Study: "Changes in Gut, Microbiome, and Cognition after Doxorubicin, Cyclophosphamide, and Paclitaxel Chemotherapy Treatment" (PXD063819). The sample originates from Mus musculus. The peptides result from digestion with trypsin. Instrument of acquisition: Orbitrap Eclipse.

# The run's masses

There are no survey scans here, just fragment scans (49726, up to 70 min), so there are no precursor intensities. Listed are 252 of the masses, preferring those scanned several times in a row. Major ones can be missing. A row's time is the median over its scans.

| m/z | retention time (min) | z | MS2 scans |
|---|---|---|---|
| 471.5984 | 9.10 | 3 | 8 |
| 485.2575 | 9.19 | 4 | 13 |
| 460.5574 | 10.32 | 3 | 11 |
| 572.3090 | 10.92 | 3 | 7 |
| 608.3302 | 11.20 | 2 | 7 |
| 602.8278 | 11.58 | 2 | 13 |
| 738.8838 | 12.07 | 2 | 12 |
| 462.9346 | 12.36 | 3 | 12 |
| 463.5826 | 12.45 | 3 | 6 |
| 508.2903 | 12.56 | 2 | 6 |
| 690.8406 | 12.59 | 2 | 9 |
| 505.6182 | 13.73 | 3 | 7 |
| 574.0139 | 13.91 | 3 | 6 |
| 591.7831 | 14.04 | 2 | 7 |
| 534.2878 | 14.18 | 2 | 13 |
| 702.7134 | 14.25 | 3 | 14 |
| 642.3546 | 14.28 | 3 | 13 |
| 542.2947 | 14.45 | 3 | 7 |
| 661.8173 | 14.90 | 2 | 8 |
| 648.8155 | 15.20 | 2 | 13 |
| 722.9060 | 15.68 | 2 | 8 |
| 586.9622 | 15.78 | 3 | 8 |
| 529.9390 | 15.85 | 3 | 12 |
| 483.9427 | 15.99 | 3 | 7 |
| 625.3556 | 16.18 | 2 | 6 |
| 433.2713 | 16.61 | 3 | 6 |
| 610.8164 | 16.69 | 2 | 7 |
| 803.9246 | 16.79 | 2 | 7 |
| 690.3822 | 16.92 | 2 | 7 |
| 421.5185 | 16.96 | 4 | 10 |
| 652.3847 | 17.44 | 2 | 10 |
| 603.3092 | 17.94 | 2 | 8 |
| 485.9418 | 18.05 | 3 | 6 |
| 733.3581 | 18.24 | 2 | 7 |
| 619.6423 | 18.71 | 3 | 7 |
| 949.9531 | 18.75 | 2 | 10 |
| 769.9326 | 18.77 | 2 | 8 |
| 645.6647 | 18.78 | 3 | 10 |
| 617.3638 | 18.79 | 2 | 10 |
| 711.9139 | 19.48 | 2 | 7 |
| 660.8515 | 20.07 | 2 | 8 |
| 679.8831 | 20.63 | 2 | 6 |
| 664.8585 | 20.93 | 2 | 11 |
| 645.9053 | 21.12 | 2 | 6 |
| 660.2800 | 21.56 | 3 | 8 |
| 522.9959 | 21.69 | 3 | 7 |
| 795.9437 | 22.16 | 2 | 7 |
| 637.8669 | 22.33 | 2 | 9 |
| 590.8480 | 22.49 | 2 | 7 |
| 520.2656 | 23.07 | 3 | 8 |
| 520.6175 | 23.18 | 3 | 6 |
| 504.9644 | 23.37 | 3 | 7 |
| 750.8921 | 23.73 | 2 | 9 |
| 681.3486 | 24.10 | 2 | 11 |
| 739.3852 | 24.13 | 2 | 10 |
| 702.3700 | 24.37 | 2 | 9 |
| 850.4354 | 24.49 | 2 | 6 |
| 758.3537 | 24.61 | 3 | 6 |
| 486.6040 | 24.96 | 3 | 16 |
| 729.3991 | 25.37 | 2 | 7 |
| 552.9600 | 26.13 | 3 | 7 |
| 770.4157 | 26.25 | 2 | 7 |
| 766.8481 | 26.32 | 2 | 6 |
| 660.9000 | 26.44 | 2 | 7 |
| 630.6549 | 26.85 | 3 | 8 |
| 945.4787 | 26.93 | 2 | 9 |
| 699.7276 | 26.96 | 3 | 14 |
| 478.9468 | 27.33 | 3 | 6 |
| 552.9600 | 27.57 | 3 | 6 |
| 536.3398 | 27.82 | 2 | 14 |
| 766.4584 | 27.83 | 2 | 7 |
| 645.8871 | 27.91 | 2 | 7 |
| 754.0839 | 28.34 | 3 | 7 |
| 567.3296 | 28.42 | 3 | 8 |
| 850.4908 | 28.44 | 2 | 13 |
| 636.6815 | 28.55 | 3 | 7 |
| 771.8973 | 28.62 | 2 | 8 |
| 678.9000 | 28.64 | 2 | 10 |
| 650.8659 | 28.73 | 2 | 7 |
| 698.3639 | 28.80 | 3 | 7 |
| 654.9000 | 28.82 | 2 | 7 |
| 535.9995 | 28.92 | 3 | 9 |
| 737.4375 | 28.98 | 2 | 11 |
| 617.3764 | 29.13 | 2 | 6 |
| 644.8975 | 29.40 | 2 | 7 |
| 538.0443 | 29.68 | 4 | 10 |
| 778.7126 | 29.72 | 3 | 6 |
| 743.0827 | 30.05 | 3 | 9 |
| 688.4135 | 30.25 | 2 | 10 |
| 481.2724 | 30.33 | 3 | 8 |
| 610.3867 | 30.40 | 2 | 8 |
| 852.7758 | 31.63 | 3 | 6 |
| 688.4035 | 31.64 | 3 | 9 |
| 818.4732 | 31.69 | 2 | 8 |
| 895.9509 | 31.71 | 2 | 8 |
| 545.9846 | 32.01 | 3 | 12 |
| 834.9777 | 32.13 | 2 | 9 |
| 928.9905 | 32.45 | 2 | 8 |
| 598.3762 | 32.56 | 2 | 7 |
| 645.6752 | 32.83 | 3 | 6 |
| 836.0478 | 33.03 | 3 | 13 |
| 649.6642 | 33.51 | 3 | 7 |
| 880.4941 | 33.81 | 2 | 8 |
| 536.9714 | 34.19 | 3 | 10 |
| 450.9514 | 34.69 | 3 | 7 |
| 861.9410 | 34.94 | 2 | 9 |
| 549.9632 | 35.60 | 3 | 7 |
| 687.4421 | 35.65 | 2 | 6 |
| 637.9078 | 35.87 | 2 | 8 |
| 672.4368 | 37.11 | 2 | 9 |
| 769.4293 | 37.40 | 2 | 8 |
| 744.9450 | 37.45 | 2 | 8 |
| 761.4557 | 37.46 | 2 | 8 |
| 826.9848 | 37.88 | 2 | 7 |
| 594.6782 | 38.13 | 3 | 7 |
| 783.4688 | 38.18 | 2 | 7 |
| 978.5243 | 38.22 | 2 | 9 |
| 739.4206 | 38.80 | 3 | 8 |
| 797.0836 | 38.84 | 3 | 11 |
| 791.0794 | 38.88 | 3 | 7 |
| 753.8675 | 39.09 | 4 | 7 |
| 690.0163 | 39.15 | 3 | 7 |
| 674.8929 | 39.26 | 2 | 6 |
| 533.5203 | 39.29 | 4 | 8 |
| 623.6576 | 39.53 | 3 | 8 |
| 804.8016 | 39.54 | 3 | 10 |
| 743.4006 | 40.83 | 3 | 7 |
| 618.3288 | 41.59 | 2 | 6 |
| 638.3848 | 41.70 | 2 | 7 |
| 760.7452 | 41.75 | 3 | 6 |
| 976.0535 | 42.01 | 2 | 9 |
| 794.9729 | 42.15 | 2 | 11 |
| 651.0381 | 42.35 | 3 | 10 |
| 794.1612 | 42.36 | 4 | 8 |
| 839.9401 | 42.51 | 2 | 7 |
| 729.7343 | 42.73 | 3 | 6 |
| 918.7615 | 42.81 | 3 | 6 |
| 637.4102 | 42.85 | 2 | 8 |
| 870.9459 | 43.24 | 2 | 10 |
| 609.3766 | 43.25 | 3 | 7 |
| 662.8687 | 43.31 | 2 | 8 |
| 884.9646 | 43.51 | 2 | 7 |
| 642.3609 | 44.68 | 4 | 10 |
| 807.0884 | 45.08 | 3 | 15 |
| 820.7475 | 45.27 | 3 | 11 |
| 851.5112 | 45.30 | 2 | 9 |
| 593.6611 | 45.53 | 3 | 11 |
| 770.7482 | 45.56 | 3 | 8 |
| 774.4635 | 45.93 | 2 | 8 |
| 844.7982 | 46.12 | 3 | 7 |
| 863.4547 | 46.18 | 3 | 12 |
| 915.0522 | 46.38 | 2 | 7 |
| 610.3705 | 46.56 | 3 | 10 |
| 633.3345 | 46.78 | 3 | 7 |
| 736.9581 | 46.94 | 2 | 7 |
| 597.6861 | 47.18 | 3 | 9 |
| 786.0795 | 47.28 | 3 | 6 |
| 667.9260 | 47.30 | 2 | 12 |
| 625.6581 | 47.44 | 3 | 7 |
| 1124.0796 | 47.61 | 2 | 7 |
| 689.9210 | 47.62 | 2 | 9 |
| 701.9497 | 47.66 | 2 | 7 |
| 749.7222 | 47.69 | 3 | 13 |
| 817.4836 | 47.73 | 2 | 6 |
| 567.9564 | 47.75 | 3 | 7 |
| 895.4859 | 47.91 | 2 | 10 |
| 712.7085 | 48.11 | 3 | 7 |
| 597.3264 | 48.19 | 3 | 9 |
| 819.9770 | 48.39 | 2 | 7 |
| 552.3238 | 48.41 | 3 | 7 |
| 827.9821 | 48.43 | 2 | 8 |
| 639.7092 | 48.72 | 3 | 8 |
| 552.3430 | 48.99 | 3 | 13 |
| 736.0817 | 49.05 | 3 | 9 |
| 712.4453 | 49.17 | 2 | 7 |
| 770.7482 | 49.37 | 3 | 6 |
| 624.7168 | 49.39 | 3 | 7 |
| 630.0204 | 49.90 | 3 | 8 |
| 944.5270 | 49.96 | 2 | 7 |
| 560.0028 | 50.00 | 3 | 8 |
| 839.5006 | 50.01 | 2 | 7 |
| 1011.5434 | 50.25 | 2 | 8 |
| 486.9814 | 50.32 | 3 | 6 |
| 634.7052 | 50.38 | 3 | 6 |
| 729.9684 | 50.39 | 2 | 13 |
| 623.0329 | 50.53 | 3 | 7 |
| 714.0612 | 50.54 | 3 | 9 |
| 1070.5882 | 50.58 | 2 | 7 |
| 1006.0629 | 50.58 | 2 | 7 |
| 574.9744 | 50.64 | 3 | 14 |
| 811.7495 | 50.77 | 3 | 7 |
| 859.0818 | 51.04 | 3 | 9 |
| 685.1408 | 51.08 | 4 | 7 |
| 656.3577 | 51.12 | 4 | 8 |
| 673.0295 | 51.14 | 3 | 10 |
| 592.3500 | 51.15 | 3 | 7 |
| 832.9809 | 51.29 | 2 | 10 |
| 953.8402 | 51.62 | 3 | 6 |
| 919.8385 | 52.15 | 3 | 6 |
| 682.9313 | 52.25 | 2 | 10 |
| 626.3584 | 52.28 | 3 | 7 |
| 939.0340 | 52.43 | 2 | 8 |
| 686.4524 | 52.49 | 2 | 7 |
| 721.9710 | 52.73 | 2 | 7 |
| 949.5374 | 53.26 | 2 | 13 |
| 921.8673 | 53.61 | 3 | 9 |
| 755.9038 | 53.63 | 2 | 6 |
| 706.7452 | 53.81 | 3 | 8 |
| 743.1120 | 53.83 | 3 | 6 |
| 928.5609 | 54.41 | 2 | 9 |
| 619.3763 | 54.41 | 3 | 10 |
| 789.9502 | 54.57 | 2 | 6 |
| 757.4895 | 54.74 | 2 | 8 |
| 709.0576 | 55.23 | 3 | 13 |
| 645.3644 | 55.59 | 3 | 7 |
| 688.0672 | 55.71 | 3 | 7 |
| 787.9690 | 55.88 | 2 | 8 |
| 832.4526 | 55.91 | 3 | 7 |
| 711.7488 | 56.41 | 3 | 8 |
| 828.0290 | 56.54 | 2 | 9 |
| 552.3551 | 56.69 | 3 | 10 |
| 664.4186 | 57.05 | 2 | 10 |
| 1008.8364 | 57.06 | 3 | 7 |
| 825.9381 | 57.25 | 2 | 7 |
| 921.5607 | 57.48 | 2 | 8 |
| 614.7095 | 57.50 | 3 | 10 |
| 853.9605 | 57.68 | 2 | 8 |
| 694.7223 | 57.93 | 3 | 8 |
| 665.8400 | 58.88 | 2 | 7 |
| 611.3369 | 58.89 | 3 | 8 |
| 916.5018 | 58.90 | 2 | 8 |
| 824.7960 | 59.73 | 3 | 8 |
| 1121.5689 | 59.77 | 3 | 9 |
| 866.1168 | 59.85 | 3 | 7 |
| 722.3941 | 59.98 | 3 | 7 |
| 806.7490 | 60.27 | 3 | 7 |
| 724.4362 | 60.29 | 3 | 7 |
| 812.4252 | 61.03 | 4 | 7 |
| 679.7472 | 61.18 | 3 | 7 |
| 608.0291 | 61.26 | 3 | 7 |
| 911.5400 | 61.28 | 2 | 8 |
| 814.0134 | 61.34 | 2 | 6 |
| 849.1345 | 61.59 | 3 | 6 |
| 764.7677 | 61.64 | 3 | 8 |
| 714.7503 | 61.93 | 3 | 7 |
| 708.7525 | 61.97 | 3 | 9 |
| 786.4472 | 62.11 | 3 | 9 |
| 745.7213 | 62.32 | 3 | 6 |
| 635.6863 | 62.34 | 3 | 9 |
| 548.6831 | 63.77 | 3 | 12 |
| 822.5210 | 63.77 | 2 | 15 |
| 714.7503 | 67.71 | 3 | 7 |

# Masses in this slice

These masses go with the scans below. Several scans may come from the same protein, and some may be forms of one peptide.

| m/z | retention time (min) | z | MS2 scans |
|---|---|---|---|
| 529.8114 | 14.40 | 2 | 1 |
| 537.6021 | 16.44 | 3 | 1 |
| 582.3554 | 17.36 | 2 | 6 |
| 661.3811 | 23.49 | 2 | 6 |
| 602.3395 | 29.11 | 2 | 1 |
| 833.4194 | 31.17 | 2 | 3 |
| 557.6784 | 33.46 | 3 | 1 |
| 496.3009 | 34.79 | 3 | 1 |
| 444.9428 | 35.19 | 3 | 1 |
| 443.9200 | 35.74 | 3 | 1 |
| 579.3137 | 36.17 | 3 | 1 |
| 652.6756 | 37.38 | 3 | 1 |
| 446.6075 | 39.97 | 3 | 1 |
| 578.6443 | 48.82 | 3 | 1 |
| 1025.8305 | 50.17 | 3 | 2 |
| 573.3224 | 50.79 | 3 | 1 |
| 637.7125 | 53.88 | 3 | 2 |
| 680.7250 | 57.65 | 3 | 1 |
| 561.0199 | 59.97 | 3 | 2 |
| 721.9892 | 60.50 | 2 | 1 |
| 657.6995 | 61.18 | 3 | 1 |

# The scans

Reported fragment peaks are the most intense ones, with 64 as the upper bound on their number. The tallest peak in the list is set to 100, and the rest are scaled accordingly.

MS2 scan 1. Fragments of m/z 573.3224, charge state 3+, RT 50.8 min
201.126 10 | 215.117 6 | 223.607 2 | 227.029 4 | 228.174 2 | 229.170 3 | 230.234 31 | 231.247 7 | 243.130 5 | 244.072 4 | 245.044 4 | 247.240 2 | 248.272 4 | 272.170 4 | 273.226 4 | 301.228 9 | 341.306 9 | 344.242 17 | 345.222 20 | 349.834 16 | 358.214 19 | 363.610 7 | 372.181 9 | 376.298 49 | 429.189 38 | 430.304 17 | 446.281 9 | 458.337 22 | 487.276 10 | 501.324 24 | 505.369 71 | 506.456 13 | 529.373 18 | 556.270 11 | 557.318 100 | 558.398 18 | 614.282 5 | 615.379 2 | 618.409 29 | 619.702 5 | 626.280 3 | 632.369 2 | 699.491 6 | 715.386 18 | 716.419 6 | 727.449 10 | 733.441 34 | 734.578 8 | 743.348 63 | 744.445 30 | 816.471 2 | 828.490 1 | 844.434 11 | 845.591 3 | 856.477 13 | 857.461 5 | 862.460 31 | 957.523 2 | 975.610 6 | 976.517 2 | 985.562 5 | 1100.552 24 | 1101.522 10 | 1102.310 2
Rank 1: (tmt)-AQQWLEDLEK(tmt)
Certainty: 90%
Alternative assignments: none found
Source protein: Ras-related protein Rab-17 (Rab17, P35292)
Marked peaks: 358.21 is y4-H2O++, 557.32 is b3, 618.41 is y3, 716.42 is y4-NH3, 733.44 is y4, 828.49 is a5, 844.43 is y5-H2O, 856.48 is b5, 862.46 is y5, 957.52 is y6-H2O, 985.56 is b6, 1100.55 is b7

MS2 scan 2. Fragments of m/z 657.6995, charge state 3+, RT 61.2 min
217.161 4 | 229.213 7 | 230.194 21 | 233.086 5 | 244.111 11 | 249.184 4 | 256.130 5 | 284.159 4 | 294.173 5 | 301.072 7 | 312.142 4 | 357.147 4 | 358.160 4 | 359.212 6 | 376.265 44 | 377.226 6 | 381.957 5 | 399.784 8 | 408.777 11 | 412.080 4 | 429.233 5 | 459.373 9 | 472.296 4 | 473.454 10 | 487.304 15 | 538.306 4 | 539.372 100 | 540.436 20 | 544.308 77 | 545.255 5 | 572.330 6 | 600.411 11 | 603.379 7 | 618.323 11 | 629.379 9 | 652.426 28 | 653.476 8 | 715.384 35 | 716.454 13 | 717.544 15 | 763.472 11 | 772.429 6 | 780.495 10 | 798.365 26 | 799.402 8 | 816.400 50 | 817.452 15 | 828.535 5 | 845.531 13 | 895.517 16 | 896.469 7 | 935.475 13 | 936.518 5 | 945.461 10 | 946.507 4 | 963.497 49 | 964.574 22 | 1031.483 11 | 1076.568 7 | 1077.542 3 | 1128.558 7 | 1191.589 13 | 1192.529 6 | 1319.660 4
Rank 1: (tmt)-EQLDTFIDQLYK(tmt)
Certainty: 99%
Alternative assignments: none found
Source protein: Protein-lysine N-trimethyltransferase SMYD5 (Smyd5, Q3TYX3)
Marked peaks: 359.21 is b1, 376.27 is y1, 652.43 is y3, 715.38 is b4, 763.47 is y4-NH3, 780.50 is y4, 799.40 is b5-NH3, 816.40 is b5, 895.52 is y5, 945.46 is b6-H2O, 946.51 is b6-NH3, 963.50 is b6, 1076.57 is b7, 1191.59 is b8, 1319.66 is b9

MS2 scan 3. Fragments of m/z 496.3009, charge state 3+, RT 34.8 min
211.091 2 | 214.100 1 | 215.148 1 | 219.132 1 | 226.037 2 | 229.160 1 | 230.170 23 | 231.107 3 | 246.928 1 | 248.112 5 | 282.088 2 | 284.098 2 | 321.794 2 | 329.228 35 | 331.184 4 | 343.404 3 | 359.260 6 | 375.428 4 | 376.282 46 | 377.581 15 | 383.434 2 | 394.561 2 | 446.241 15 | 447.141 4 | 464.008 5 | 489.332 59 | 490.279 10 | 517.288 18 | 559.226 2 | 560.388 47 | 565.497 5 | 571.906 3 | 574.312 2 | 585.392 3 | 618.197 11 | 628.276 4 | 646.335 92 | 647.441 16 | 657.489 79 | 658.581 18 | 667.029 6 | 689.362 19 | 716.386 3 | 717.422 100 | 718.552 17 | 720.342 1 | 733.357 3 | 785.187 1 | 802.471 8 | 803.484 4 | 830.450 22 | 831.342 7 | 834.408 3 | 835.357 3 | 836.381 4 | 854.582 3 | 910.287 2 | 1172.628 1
Rank 1: (tmt)-TDAEALPALK(tmt)
Certainty: 99%
Alternative assignments: none found
Source protein: Bifunctional 3'-phosphoadenosine 5'-phosphosulfate synthase 1 (Papss1, Q60967)
Marked peaks: 230.17 is cleaved tag, 329.23 is y4++, 359.26 is y1-NH3, 376.28 is y1, 446.24 is b2, 490.28 is precursor-H2O+++, 517.29 is b3, 560.39 is y3, 646.34 is b4, 830.45 is b6

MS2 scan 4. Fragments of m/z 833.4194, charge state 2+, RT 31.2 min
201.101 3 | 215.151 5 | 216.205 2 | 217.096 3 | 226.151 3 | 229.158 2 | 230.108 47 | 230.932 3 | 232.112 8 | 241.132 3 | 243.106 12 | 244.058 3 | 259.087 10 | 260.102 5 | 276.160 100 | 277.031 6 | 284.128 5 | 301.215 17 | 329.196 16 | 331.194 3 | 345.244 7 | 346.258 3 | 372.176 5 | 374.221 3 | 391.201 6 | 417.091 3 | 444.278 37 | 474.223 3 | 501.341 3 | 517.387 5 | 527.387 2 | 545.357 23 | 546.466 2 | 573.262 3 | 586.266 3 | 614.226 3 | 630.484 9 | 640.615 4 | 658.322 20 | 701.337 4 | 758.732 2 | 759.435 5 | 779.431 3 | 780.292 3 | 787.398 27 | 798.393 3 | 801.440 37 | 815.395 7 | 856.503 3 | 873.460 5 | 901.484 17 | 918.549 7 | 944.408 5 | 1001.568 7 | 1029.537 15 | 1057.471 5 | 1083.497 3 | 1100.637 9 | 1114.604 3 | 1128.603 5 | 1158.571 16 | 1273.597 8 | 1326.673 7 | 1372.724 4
Rank 1: (tmt)-VDTLENQVM(ox)DTR
Certainty: 99%
Alternative assignments: none found
Source protein: Glutathione S-transferase Mu 3 (Gstm3, P19639)
Marked peaks: 276.16 is y2, 391.20 is y3, 444.28 is b2, 474.22 is y4-CH4SO, 815.40 is y7-CH4SO, 901.48 is b6, 1029.54 is b7, 1128.60 is b8, 1158.57 is y10-CH4SO, 1273.60 is y11-CH4SO, 1326.67 is b10-CH4SO

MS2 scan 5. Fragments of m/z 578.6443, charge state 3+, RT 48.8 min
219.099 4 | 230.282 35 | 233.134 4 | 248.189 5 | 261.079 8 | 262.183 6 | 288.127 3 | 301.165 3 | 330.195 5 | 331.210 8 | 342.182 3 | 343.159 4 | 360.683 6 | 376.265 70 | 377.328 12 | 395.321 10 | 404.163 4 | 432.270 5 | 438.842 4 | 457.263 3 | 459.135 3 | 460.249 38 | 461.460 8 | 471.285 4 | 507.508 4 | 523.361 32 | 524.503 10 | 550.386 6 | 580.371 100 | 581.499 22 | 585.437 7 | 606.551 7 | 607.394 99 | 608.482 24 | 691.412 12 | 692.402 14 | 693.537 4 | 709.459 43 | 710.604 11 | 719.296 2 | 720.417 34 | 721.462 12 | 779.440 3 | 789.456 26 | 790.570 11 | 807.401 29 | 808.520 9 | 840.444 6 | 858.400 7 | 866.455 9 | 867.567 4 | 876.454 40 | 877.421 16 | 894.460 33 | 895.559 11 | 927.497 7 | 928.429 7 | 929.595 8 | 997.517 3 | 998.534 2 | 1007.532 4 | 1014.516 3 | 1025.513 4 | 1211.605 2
Rank 1: (tmt)-TEFISSMEGFK(tmt)
Certainty: 99%
Alternative assignments: none found
Source protein: Gamma-glutamyl hydrolase (Ggh, Q9Z0L8)
Marked peaks: 262.18 is y2++, 331.21 is b1, 376.27 is y1, 432.27 is a2, 460.25 is b2, 523.36 is y2, 580.37 is y3, 691.41 is y4-H2O, 692.40 is y4-NH3, 720.42 is b4, 789.46 is b5-H2O, 840.44 is y5, 876.45 is b6-H2O, 894.46 is b6, 927.50 is y6, 997.52 is y7-NH3, 998.53 is y7-NH3 13C, 1007.53 is b7-H2O, 1014.52 is y7, 1025.51 is b7, 1211.61 is b9

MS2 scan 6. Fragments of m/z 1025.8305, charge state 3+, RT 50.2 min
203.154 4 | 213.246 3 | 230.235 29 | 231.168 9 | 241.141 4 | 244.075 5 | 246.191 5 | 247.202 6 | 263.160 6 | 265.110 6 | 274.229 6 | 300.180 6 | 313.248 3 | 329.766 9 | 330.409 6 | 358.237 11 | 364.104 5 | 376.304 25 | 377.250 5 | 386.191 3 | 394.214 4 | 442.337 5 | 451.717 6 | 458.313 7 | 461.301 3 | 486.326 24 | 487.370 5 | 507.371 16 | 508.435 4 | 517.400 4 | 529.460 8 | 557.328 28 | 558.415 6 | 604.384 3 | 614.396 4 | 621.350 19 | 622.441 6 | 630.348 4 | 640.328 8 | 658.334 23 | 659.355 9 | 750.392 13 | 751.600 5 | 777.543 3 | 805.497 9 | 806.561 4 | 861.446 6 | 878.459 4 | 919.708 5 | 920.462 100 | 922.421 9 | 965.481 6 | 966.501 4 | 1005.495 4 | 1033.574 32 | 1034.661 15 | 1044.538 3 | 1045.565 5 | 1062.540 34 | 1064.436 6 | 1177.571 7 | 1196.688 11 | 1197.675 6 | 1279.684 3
Rank 1: (tmt)-GAQATFDIYTESWAQDPSQENMK(tmt)
Certainty: 90%
Alternative assignments: none found
Source protein: Bile salt-activated lipase (Cel, Q64285)
Marked peaks: 358.24 is b2, 557.33 is b4, 621.35 is y3, 750.39 is y4, 861.45 is y5-NH3, 878.46 is y5, 920.46 is b7, 965.48 is y6, 1033.57 is b8, 1044.54 is y7-H2O, 1062.54 is y7, 1177.57 is y8, 1279.68 is b10-H2O

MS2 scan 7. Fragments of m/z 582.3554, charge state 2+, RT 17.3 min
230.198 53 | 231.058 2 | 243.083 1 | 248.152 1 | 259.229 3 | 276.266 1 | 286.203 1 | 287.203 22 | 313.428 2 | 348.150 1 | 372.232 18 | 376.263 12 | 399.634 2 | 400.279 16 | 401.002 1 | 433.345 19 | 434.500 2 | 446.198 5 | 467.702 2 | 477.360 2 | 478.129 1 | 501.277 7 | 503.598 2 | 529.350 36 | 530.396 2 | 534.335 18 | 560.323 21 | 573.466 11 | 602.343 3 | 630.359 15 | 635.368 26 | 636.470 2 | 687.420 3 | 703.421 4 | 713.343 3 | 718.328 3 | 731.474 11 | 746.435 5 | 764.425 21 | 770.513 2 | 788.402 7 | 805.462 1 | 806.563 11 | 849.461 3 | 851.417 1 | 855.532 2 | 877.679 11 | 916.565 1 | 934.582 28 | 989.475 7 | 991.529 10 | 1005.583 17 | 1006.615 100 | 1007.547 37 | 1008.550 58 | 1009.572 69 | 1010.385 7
Rank 1: (tmt)-GIETTGK(tmt)
Certainty: 95%
Alternative assignments: none found
Source protein: Sodium-dependent neutral amino acid transporter B(0)AT1 (Slc6a19, Q9D687)
Marked peaks: 287.20 is b1, 376.26 is y1, 400.28 is b2, 534.34 is y3, 630.36 is b4, 635.37 is y4, 746.44 is y5-H2O, 764.43 is y5, 788.40 is b6

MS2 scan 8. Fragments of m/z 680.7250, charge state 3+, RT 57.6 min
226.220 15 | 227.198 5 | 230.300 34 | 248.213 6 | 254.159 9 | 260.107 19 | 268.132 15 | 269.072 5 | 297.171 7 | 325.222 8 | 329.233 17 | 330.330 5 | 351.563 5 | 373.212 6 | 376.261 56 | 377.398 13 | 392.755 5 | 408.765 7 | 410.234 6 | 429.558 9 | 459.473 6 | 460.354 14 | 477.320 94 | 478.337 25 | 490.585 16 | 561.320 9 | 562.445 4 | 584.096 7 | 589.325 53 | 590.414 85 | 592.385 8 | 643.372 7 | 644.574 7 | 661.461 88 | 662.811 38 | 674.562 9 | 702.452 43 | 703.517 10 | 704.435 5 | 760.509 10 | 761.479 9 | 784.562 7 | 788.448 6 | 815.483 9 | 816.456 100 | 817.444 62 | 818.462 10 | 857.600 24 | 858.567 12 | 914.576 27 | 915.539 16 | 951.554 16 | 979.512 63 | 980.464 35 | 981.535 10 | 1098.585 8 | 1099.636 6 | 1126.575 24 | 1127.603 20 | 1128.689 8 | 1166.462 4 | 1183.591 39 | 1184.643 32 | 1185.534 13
Rank 1: (tmt)-VMEINYFGPVALTK(tmt)
Certainty: 99%
Alternative assignments: none found
Source protein: Dehydrogenase/reductase SDR family member 7B (Dhrs7b, Q99J47)
Marked peaks: 329.23 is b1, 376.26 is y1, 477.32 is y2, 561.32 is a3, 589.33 is b3, 590.41 is y3, 661.46 is y4, 760.51 is y5, 788.45 is a5, 816.46 is b5, 857.60 is y6, 914.58 is y7, 979.51 is b6, 1098.59 is a7, 1126.58 is b7, 1183.59 is b8

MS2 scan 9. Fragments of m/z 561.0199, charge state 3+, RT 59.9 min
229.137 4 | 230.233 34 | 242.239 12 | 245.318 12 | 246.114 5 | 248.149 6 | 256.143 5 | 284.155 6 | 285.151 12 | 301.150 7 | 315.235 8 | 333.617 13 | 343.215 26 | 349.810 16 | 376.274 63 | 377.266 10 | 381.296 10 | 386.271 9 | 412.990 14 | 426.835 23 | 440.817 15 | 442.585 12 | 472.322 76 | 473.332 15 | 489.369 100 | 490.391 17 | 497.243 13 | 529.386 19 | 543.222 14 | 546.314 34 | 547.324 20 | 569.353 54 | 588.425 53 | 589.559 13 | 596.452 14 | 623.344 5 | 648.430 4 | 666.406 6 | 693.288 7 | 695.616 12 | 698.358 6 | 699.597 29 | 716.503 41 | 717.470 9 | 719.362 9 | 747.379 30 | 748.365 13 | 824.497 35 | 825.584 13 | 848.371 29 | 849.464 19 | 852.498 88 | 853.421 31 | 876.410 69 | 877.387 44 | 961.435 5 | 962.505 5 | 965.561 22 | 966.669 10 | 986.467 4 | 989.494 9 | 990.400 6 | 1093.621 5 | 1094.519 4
Rank 1: (tmt)-LEPPWIQVLK(tmt)
Certainty: 99%
Alternative assignments: none found
Source protein: Low affinity immunoglobulin gamma Fc region receptor II (Fcgr2, P08101)
Marked peaks: 376.27 is y1, 472.32 is y2-NH3, 473.33 is y2-NH3 13C, 489.37 is y2, 569.35 is b3, 588.43 is y3, 666.41 is b4, 716.50 is y4, 824.50 is a5, 852.50 is b5, 965.56 is b6, 1093.62 is b7

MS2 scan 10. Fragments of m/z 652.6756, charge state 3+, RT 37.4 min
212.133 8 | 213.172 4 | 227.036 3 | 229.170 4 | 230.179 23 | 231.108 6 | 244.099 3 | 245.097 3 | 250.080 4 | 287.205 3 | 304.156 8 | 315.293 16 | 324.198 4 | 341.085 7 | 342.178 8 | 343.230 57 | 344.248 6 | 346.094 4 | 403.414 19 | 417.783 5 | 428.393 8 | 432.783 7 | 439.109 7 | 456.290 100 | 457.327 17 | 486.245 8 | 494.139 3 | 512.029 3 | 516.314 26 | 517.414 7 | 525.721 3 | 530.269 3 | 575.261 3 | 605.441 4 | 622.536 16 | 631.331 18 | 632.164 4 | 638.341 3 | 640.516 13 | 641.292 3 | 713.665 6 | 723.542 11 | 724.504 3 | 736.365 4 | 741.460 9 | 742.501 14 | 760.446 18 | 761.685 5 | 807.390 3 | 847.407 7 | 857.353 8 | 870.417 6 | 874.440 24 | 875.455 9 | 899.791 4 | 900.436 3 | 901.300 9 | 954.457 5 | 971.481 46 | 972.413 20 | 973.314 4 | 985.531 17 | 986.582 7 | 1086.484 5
Rank 1: (tmt)-IIPSTEDPNEDIVER
Certainty: 99%
Alternative assignments: none found
Source protein: Immunoglobulin J chain (Jchain, P01592)
Marked peaks: 304.16 is y2, 486.25 is y8++, 516.31 is y4, 631.33 is y5, 741.46 is b5, 807.39 is y14++, 874.44 is y7, 875.46 is y7 13C, 954.46 is y8-NH3, 971.48 is y8, 985.53 is b7, 1086.48 is y9

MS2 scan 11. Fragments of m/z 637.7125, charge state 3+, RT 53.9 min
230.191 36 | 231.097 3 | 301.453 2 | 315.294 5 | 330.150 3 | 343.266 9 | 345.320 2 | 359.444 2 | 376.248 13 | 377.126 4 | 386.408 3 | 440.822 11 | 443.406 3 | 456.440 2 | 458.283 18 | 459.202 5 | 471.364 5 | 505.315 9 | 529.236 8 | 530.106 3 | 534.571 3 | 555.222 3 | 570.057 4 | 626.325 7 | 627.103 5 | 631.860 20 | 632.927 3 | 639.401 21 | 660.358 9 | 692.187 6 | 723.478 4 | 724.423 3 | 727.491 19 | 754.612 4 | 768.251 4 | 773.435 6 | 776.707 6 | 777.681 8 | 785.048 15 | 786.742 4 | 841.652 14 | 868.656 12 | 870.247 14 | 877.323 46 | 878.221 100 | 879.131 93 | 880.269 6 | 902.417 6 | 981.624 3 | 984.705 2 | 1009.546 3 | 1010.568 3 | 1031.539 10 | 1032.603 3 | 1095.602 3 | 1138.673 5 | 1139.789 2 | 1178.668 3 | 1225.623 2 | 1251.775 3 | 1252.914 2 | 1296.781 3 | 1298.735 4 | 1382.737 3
Rank 1: (tmt)-LDAMLEEFK(tmt)K(tmt)
Certainty: 90%
Alternative assignments: none found
Source protein: Metal transporter CNNM2 (Cnnm2, Q3TWN3) (or a close relative)
Marked peaks: 343.27 is b1, 440.82 is y3++, 458.28 is b2, 505.32 is y4++, 660.36 is b4, 773.44 is b5, 1031.54 is b7, 1138.67 is y5, 1251.78 is y6

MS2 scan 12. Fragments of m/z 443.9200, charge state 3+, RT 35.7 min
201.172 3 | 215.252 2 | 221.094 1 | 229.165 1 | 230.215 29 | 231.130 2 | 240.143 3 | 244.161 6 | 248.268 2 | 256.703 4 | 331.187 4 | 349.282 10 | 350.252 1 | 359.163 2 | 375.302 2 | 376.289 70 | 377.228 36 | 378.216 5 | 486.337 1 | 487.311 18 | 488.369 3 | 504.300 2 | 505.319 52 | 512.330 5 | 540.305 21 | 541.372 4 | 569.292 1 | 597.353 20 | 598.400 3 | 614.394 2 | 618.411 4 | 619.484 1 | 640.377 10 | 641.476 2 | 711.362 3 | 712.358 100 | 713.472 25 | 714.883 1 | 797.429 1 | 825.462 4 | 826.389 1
Rank 1: (tmt)-FYGDLEK(tmt)
Certainty: 99%
Alternative assignments: none found
Source protein: Calreticulin (Calr, P14211)
Marked peaks: 221.09 is int YG, 244.16 is y2-H2O++, 376.29 is y1, 377.23 is b1, 487.31 is y2-H2O, 505.32 is y2, 512.33 is a2, 540.31 is b2, 597.35 is b3, 618.41 is y3, 712.36 is b4, 825.46 is b5

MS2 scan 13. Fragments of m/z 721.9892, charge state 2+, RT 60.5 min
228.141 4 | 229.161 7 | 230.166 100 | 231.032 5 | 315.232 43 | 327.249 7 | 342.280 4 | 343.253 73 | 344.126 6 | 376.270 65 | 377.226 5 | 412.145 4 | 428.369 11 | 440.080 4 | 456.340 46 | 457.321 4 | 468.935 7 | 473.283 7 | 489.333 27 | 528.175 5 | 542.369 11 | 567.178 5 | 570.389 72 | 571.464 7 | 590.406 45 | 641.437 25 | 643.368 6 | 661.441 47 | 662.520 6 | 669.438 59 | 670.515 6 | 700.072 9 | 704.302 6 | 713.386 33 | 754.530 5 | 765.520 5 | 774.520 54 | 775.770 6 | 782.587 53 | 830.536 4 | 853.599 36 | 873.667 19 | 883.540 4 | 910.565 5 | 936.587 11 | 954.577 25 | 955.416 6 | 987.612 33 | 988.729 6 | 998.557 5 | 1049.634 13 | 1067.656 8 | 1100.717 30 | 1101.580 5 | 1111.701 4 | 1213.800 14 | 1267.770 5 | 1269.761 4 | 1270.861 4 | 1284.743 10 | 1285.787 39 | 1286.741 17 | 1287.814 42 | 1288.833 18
Rank 1: (tmt)-LLNVLATIK(tmt)
Certainty: 99%
Alternative assignments: none found
Source protein: Glycosaminoglycan xylosylkinase (Fam20b, Q8VCS3)
Marked peaks: 230.17 is cleaved tag, 343.25 is b1, 376.27 is y1, 456.34 is b2, 542.37 is a3, 570.39 is b3, 590.41 is y3, 661.44 is y4, 669.44 is b4, 765.52 is b5-NH3, 774.52 is y5, 853.60 is b6, 936.59 is b7-H2O, 954.58 is b7, 987.61 is y7, 1067.66 is b8, 1100.72 is y8

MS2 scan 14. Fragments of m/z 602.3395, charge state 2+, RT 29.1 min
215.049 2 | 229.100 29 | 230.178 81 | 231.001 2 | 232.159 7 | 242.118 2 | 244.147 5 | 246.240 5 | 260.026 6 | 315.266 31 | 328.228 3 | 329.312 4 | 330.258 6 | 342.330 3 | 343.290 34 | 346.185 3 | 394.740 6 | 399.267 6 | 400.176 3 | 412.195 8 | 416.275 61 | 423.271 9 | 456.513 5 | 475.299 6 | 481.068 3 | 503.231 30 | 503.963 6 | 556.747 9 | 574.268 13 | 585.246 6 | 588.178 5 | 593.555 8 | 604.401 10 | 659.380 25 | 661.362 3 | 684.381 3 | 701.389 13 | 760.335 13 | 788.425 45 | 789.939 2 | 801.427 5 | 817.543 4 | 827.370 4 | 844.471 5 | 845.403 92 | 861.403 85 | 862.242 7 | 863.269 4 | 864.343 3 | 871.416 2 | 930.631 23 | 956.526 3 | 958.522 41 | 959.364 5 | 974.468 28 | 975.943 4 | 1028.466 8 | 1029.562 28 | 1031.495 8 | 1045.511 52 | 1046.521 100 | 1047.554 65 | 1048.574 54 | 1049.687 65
Rank 1: (tmt)-IC(cam)VGEGLAR
Certainty: 99%
Alternative assignments: none found
Source protein: unspecific monooxygenase (Cyp2c65, Q148B1)
Marked peaks: 315.27 is a1, 416.28 is y4, 475.30 is a2, 659.38 is b4, 684.38 is y7-NH3, 701.39 is y7, 788.43 is b5, 861.40 is y8, 958.52 is b7, 1029.56 is b8

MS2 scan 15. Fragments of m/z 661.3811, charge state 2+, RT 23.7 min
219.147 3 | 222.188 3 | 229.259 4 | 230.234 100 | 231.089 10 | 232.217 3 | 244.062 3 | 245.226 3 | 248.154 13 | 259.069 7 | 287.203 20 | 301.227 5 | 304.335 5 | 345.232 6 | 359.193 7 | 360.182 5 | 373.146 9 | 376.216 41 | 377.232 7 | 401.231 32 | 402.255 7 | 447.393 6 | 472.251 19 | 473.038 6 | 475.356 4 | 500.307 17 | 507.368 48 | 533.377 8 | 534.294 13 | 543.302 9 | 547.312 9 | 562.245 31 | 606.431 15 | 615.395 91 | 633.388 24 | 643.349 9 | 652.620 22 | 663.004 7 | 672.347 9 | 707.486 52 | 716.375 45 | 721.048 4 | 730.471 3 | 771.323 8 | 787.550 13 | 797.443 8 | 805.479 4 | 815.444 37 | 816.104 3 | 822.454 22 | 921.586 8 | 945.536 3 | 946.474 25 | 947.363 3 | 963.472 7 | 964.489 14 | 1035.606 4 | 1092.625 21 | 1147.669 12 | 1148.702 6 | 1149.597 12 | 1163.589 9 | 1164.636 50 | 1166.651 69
Rank 1: (tmt)-GNVDTVMK(tmt)
Certainty: 99%
Alternative assignments: none found
Source protein: Ectonucleotide pyrophosphatase/phosphodiesterase family member 7 (Enpp7, Q3TIW9)
Marked peaks: 287.20 is b1, 401.23 is b2, 500.31 is b3, 716.38 is b5, 797.44 is b6-H2O, 815.44 is b6, 822.45 is y5, 946.47 is b7, 1035.61 is y7

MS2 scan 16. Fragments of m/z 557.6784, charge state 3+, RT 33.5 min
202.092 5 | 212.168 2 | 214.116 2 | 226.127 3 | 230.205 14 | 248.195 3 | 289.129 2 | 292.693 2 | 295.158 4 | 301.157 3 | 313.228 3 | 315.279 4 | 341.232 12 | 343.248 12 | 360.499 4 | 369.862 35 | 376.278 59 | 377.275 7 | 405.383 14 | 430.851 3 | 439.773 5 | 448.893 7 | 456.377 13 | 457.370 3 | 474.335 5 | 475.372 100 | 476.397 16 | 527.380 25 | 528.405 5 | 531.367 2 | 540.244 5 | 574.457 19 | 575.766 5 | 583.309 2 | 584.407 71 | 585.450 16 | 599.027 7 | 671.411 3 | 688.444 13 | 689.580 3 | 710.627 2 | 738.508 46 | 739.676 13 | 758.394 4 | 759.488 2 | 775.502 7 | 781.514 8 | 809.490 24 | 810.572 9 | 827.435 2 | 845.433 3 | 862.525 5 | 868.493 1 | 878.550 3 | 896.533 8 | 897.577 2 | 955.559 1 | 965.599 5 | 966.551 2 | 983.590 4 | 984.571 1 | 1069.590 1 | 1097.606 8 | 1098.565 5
Rank 1: (tmt)-ILAGPGASSNVVK(tmt)
Certainty: 99%
Alternative assignments: none found
Source protein: von Willebrand factor (Vwf, Q8CIZ8)
Marked peaks: 301.16 is int SNV, 343.25 is b1, 376.28 is y1, 377.28 is y1 13C, 527.38 is b3, 584.41 is b4, 671.41 is y4-NH3, 688.44 is y4, 775.50 is y5, 781.51 is a7, 809.49 is b7, 862.53 is y6, 878.55 is b8-H2O, 896.53 is b8, 965.60 is b9-H2O, 983.59 is b9, 1069.59 is y9-H2O, 1097.61 is b10

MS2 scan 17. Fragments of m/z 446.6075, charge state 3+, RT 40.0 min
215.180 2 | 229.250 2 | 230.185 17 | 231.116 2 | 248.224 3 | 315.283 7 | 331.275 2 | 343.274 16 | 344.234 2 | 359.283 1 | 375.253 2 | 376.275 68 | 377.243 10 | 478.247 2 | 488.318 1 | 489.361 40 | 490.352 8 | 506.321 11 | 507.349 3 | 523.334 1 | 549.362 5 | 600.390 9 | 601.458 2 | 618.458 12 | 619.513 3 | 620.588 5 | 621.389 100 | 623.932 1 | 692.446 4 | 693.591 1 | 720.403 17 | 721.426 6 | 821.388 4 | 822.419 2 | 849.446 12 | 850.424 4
Rank 1: (tmt)-LYDVEIK(tmt)
Certainty: 95%
Alternative assignments: none found
Source protein: Sucrase-isomaltase, intestinal (Sis, F8VQM5)
Marked peaks: 376.28 is y1, 488.32 is b2-H2O, 489.36 is y2, 506.32 is b2, 600.39 is y3-H2O, 720.40 is b4, 849.45 is b5

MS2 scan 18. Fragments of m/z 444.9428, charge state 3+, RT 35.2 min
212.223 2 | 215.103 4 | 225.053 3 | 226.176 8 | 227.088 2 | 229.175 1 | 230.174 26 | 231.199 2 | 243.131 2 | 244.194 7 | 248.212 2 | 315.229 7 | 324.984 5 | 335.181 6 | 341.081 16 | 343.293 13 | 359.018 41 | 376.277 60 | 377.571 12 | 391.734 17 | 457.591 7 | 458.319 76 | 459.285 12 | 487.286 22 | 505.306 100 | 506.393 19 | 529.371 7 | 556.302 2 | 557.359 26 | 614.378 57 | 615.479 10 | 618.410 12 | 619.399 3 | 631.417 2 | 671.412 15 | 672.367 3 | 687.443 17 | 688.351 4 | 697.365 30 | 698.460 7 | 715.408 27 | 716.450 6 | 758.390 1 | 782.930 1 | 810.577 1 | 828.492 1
Rank 1: (tmt)-LDVGTIEK(tmt)
Certainty: 99%
Alternative assignments: none found
Source protein: Inactive pancreatic lipase-related protein 1 (Pnliprp1, Q5BKQ4)
Marked peaks: 215.10 is int DV, 230.17 is cleaved tag, 243.13 is int IE, 376.28 is y1, 487.29 is y7-NH3++, 505.31 is y2, 529.37 is a3, 557.36 is b3, 614.38 is b4, 618.41 is y3, 715.41 is b5, 828.49 is b6

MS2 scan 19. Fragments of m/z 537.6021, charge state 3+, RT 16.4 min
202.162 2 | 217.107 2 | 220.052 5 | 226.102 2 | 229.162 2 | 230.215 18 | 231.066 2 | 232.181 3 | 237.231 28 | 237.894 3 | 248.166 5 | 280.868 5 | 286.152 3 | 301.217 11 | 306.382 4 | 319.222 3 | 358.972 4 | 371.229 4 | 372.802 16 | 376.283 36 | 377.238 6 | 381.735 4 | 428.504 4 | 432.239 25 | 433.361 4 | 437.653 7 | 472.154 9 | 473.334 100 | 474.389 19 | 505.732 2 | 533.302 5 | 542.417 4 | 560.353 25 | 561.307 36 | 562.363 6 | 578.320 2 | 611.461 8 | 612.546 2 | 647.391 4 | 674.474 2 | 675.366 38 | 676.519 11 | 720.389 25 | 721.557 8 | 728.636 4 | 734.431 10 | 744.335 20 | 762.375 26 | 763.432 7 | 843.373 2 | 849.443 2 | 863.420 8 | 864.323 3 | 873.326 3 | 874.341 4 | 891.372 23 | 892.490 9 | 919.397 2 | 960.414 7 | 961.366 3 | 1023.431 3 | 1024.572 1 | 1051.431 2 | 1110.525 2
Rank 1: (tmt)-AMENSEC(cam)SPK(tmt)
Certainty: 99%
Alternative assignments: none found
Source protein: Colipase (Clps, Q9CQC2)
Marked peaks: 301.22 is b1, 376.28 is y1, 432.24 is b2, 473.33 is y2, 533.30 is a3, 560.35 is y3, 561.31 is b3, 675.37 is b4, 720.39 is y4, 744.34 is b5-H2O, 762.38 is b5, 849.44 is y5, 1051.43 is b7

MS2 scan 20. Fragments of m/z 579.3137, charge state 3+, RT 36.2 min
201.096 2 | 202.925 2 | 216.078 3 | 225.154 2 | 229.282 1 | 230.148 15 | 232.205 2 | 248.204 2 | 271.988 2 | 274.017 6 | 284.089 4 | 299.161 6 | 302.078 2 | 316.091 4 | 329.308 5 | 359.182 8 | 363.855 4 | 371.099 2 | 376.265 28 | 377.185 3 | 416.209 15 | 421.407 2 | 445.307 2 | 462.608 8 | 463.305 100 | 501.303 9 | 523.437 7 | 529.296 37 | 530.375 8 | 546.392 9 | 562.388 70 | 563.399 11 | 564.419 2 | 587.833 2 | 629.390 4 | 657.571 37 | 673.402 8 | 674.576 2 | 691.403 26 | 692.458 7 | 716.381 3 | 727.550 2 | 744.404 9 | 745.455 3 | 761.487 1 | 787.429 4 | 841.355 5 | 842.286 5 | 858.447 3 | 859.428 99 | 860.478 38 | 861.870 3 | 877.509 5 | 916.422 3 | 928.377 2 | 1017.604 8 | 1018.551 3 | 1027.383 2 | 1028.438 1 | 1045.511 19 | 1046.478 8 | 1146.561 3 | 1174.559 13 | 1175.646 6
Rank 1: (tmt)-EGLQSDWEVSK(tmt)
Certainty: 99%
Alternative assignments: none found
Source protein: Cadherin-17 (Cdh17, Q9R100)
Marked peaks: 376.27 is y1, 445.31 is y2-H2O, 463.31 is y2, 501.30 is a3, 529.30 is b3, 562.39 is y3, 563.40 is y3 13C, 673.40 is y4-H2O, 691.40 is y4, 744.40 is b5, 859.43 is b6, 860.48 is y5-NH3, 877.51 is y5, 1045.51 is b7, 1146.56 is a8, 1174.56 is b8

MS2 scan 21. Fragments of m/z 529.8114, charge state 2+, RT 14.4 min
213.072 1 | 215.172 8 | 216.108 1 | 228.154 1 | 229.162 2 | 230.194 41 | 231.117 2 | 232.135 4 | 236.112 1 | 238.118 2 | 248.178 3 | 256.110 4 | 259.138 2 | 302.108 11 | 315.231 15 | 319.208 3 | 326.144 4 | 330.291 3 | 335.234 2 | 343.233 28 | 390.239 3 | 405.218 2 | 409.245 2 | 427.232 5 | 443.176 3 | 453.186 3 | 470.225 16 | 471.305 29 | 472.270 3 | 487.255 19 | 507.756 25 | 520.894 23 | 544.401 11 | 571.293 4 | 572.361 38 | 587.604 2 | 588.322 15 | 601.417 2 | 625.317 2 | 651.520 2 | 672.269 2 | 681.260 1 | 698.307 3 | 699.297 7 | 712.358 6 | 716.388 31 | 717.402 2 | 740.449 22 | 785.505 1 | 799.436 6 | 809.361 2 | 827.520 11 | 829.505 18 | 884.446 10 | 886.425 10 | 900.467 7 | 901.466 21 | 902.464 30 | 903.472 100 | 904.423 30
Rank 1: (tmt)-LQTPASGR
Certainty: 99%
Alternative assignments: none found
Source protein: Peroxiredoxin-like 2A (Prxl2a, Q9CYH2)
Marked peaks: 232.14 is y2, 470.23 is y5-NH3, 471.31 is b2, 487.26 is y5, 571.29 is y6-NH3, 572.36 is b3, 588.32 is y6, 716.39 is y7, 717.40 is y7 13C, 740.45 is b5

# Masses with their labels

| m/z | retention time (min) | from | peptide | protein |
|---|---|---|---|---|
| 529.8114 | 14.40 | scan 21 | (tmt)-LQTPASGR | Prxl2a |
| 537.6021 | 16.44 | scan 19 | (tmt)-AMENSEC(cam)SPK(tmt) | Clps |
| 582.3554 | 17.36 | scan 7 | (tmt)-GIETTGK(tmt) | Slc6a19 |
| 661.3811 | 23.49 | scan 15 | (tmt)-GNVDTVMK(tmt) | Enpp7 |
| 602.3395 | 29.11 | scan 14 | (tmt)-IC(cam)VGEGLAR | Cyp2c65 |
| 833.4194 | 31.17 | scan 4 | (tmt)-VDTLENQVM(ox)DTR | Gstm3 |
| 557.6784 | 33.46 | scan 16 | (tmt)-ILAGPGASSNVVK(tmt) | Vwf |
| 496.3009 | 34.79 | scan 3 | (tmt)-TDAEALPALK(tmt) | Papss1 |
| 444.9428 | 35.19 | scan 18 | (tmt)-LDVGTIEK(tmt) | Pnliprp1 |
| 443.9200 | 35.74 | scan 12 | (tmt)-FYGDLEK(tmt) | Calr |
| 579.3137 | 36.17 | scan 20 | (tmt)-EGLQSDWEVSK(tmt) | Cdh17 |
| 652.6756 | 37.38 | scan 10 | (tmt)-IIPSTEDPNEDIVER | Jchain |
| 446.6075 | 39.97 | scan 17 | (tmt)-LYDVEIK(tmt) | Sis |
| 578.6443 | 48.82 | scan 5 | (tmt)-TEFISSMEGFK(tmt) | Ggh |
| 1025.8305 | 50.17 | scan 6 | (tmt)-GAQATFDIYTESWAQDPSQENMK(tmt) | Cel |
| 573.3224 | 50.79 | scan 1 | (tmt)-AQQWLEDLEK(tmt) | Rab17 |
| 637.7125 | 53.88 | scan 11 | (tmt)-LDAMLEEFK(tmt)K(tmt) | Cnnm2 (or a close relative) |
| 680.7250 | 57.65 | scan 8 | (tmt)-VMEINYFGPVALTK(tmt) | Dhrs7b |
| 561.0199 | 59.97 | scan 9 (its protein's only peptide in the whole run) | (tmt)-LEPPWIQVLK(tmt) | Fcgr2 (rests on one peptide) |
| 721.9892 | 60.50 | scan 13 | (tmt)-LLNVLATIK(tmt) | Fam20b |
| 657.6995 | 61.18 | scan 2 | (tmt)-EQLDTFIDQLYK(tmt) | Smyd5 |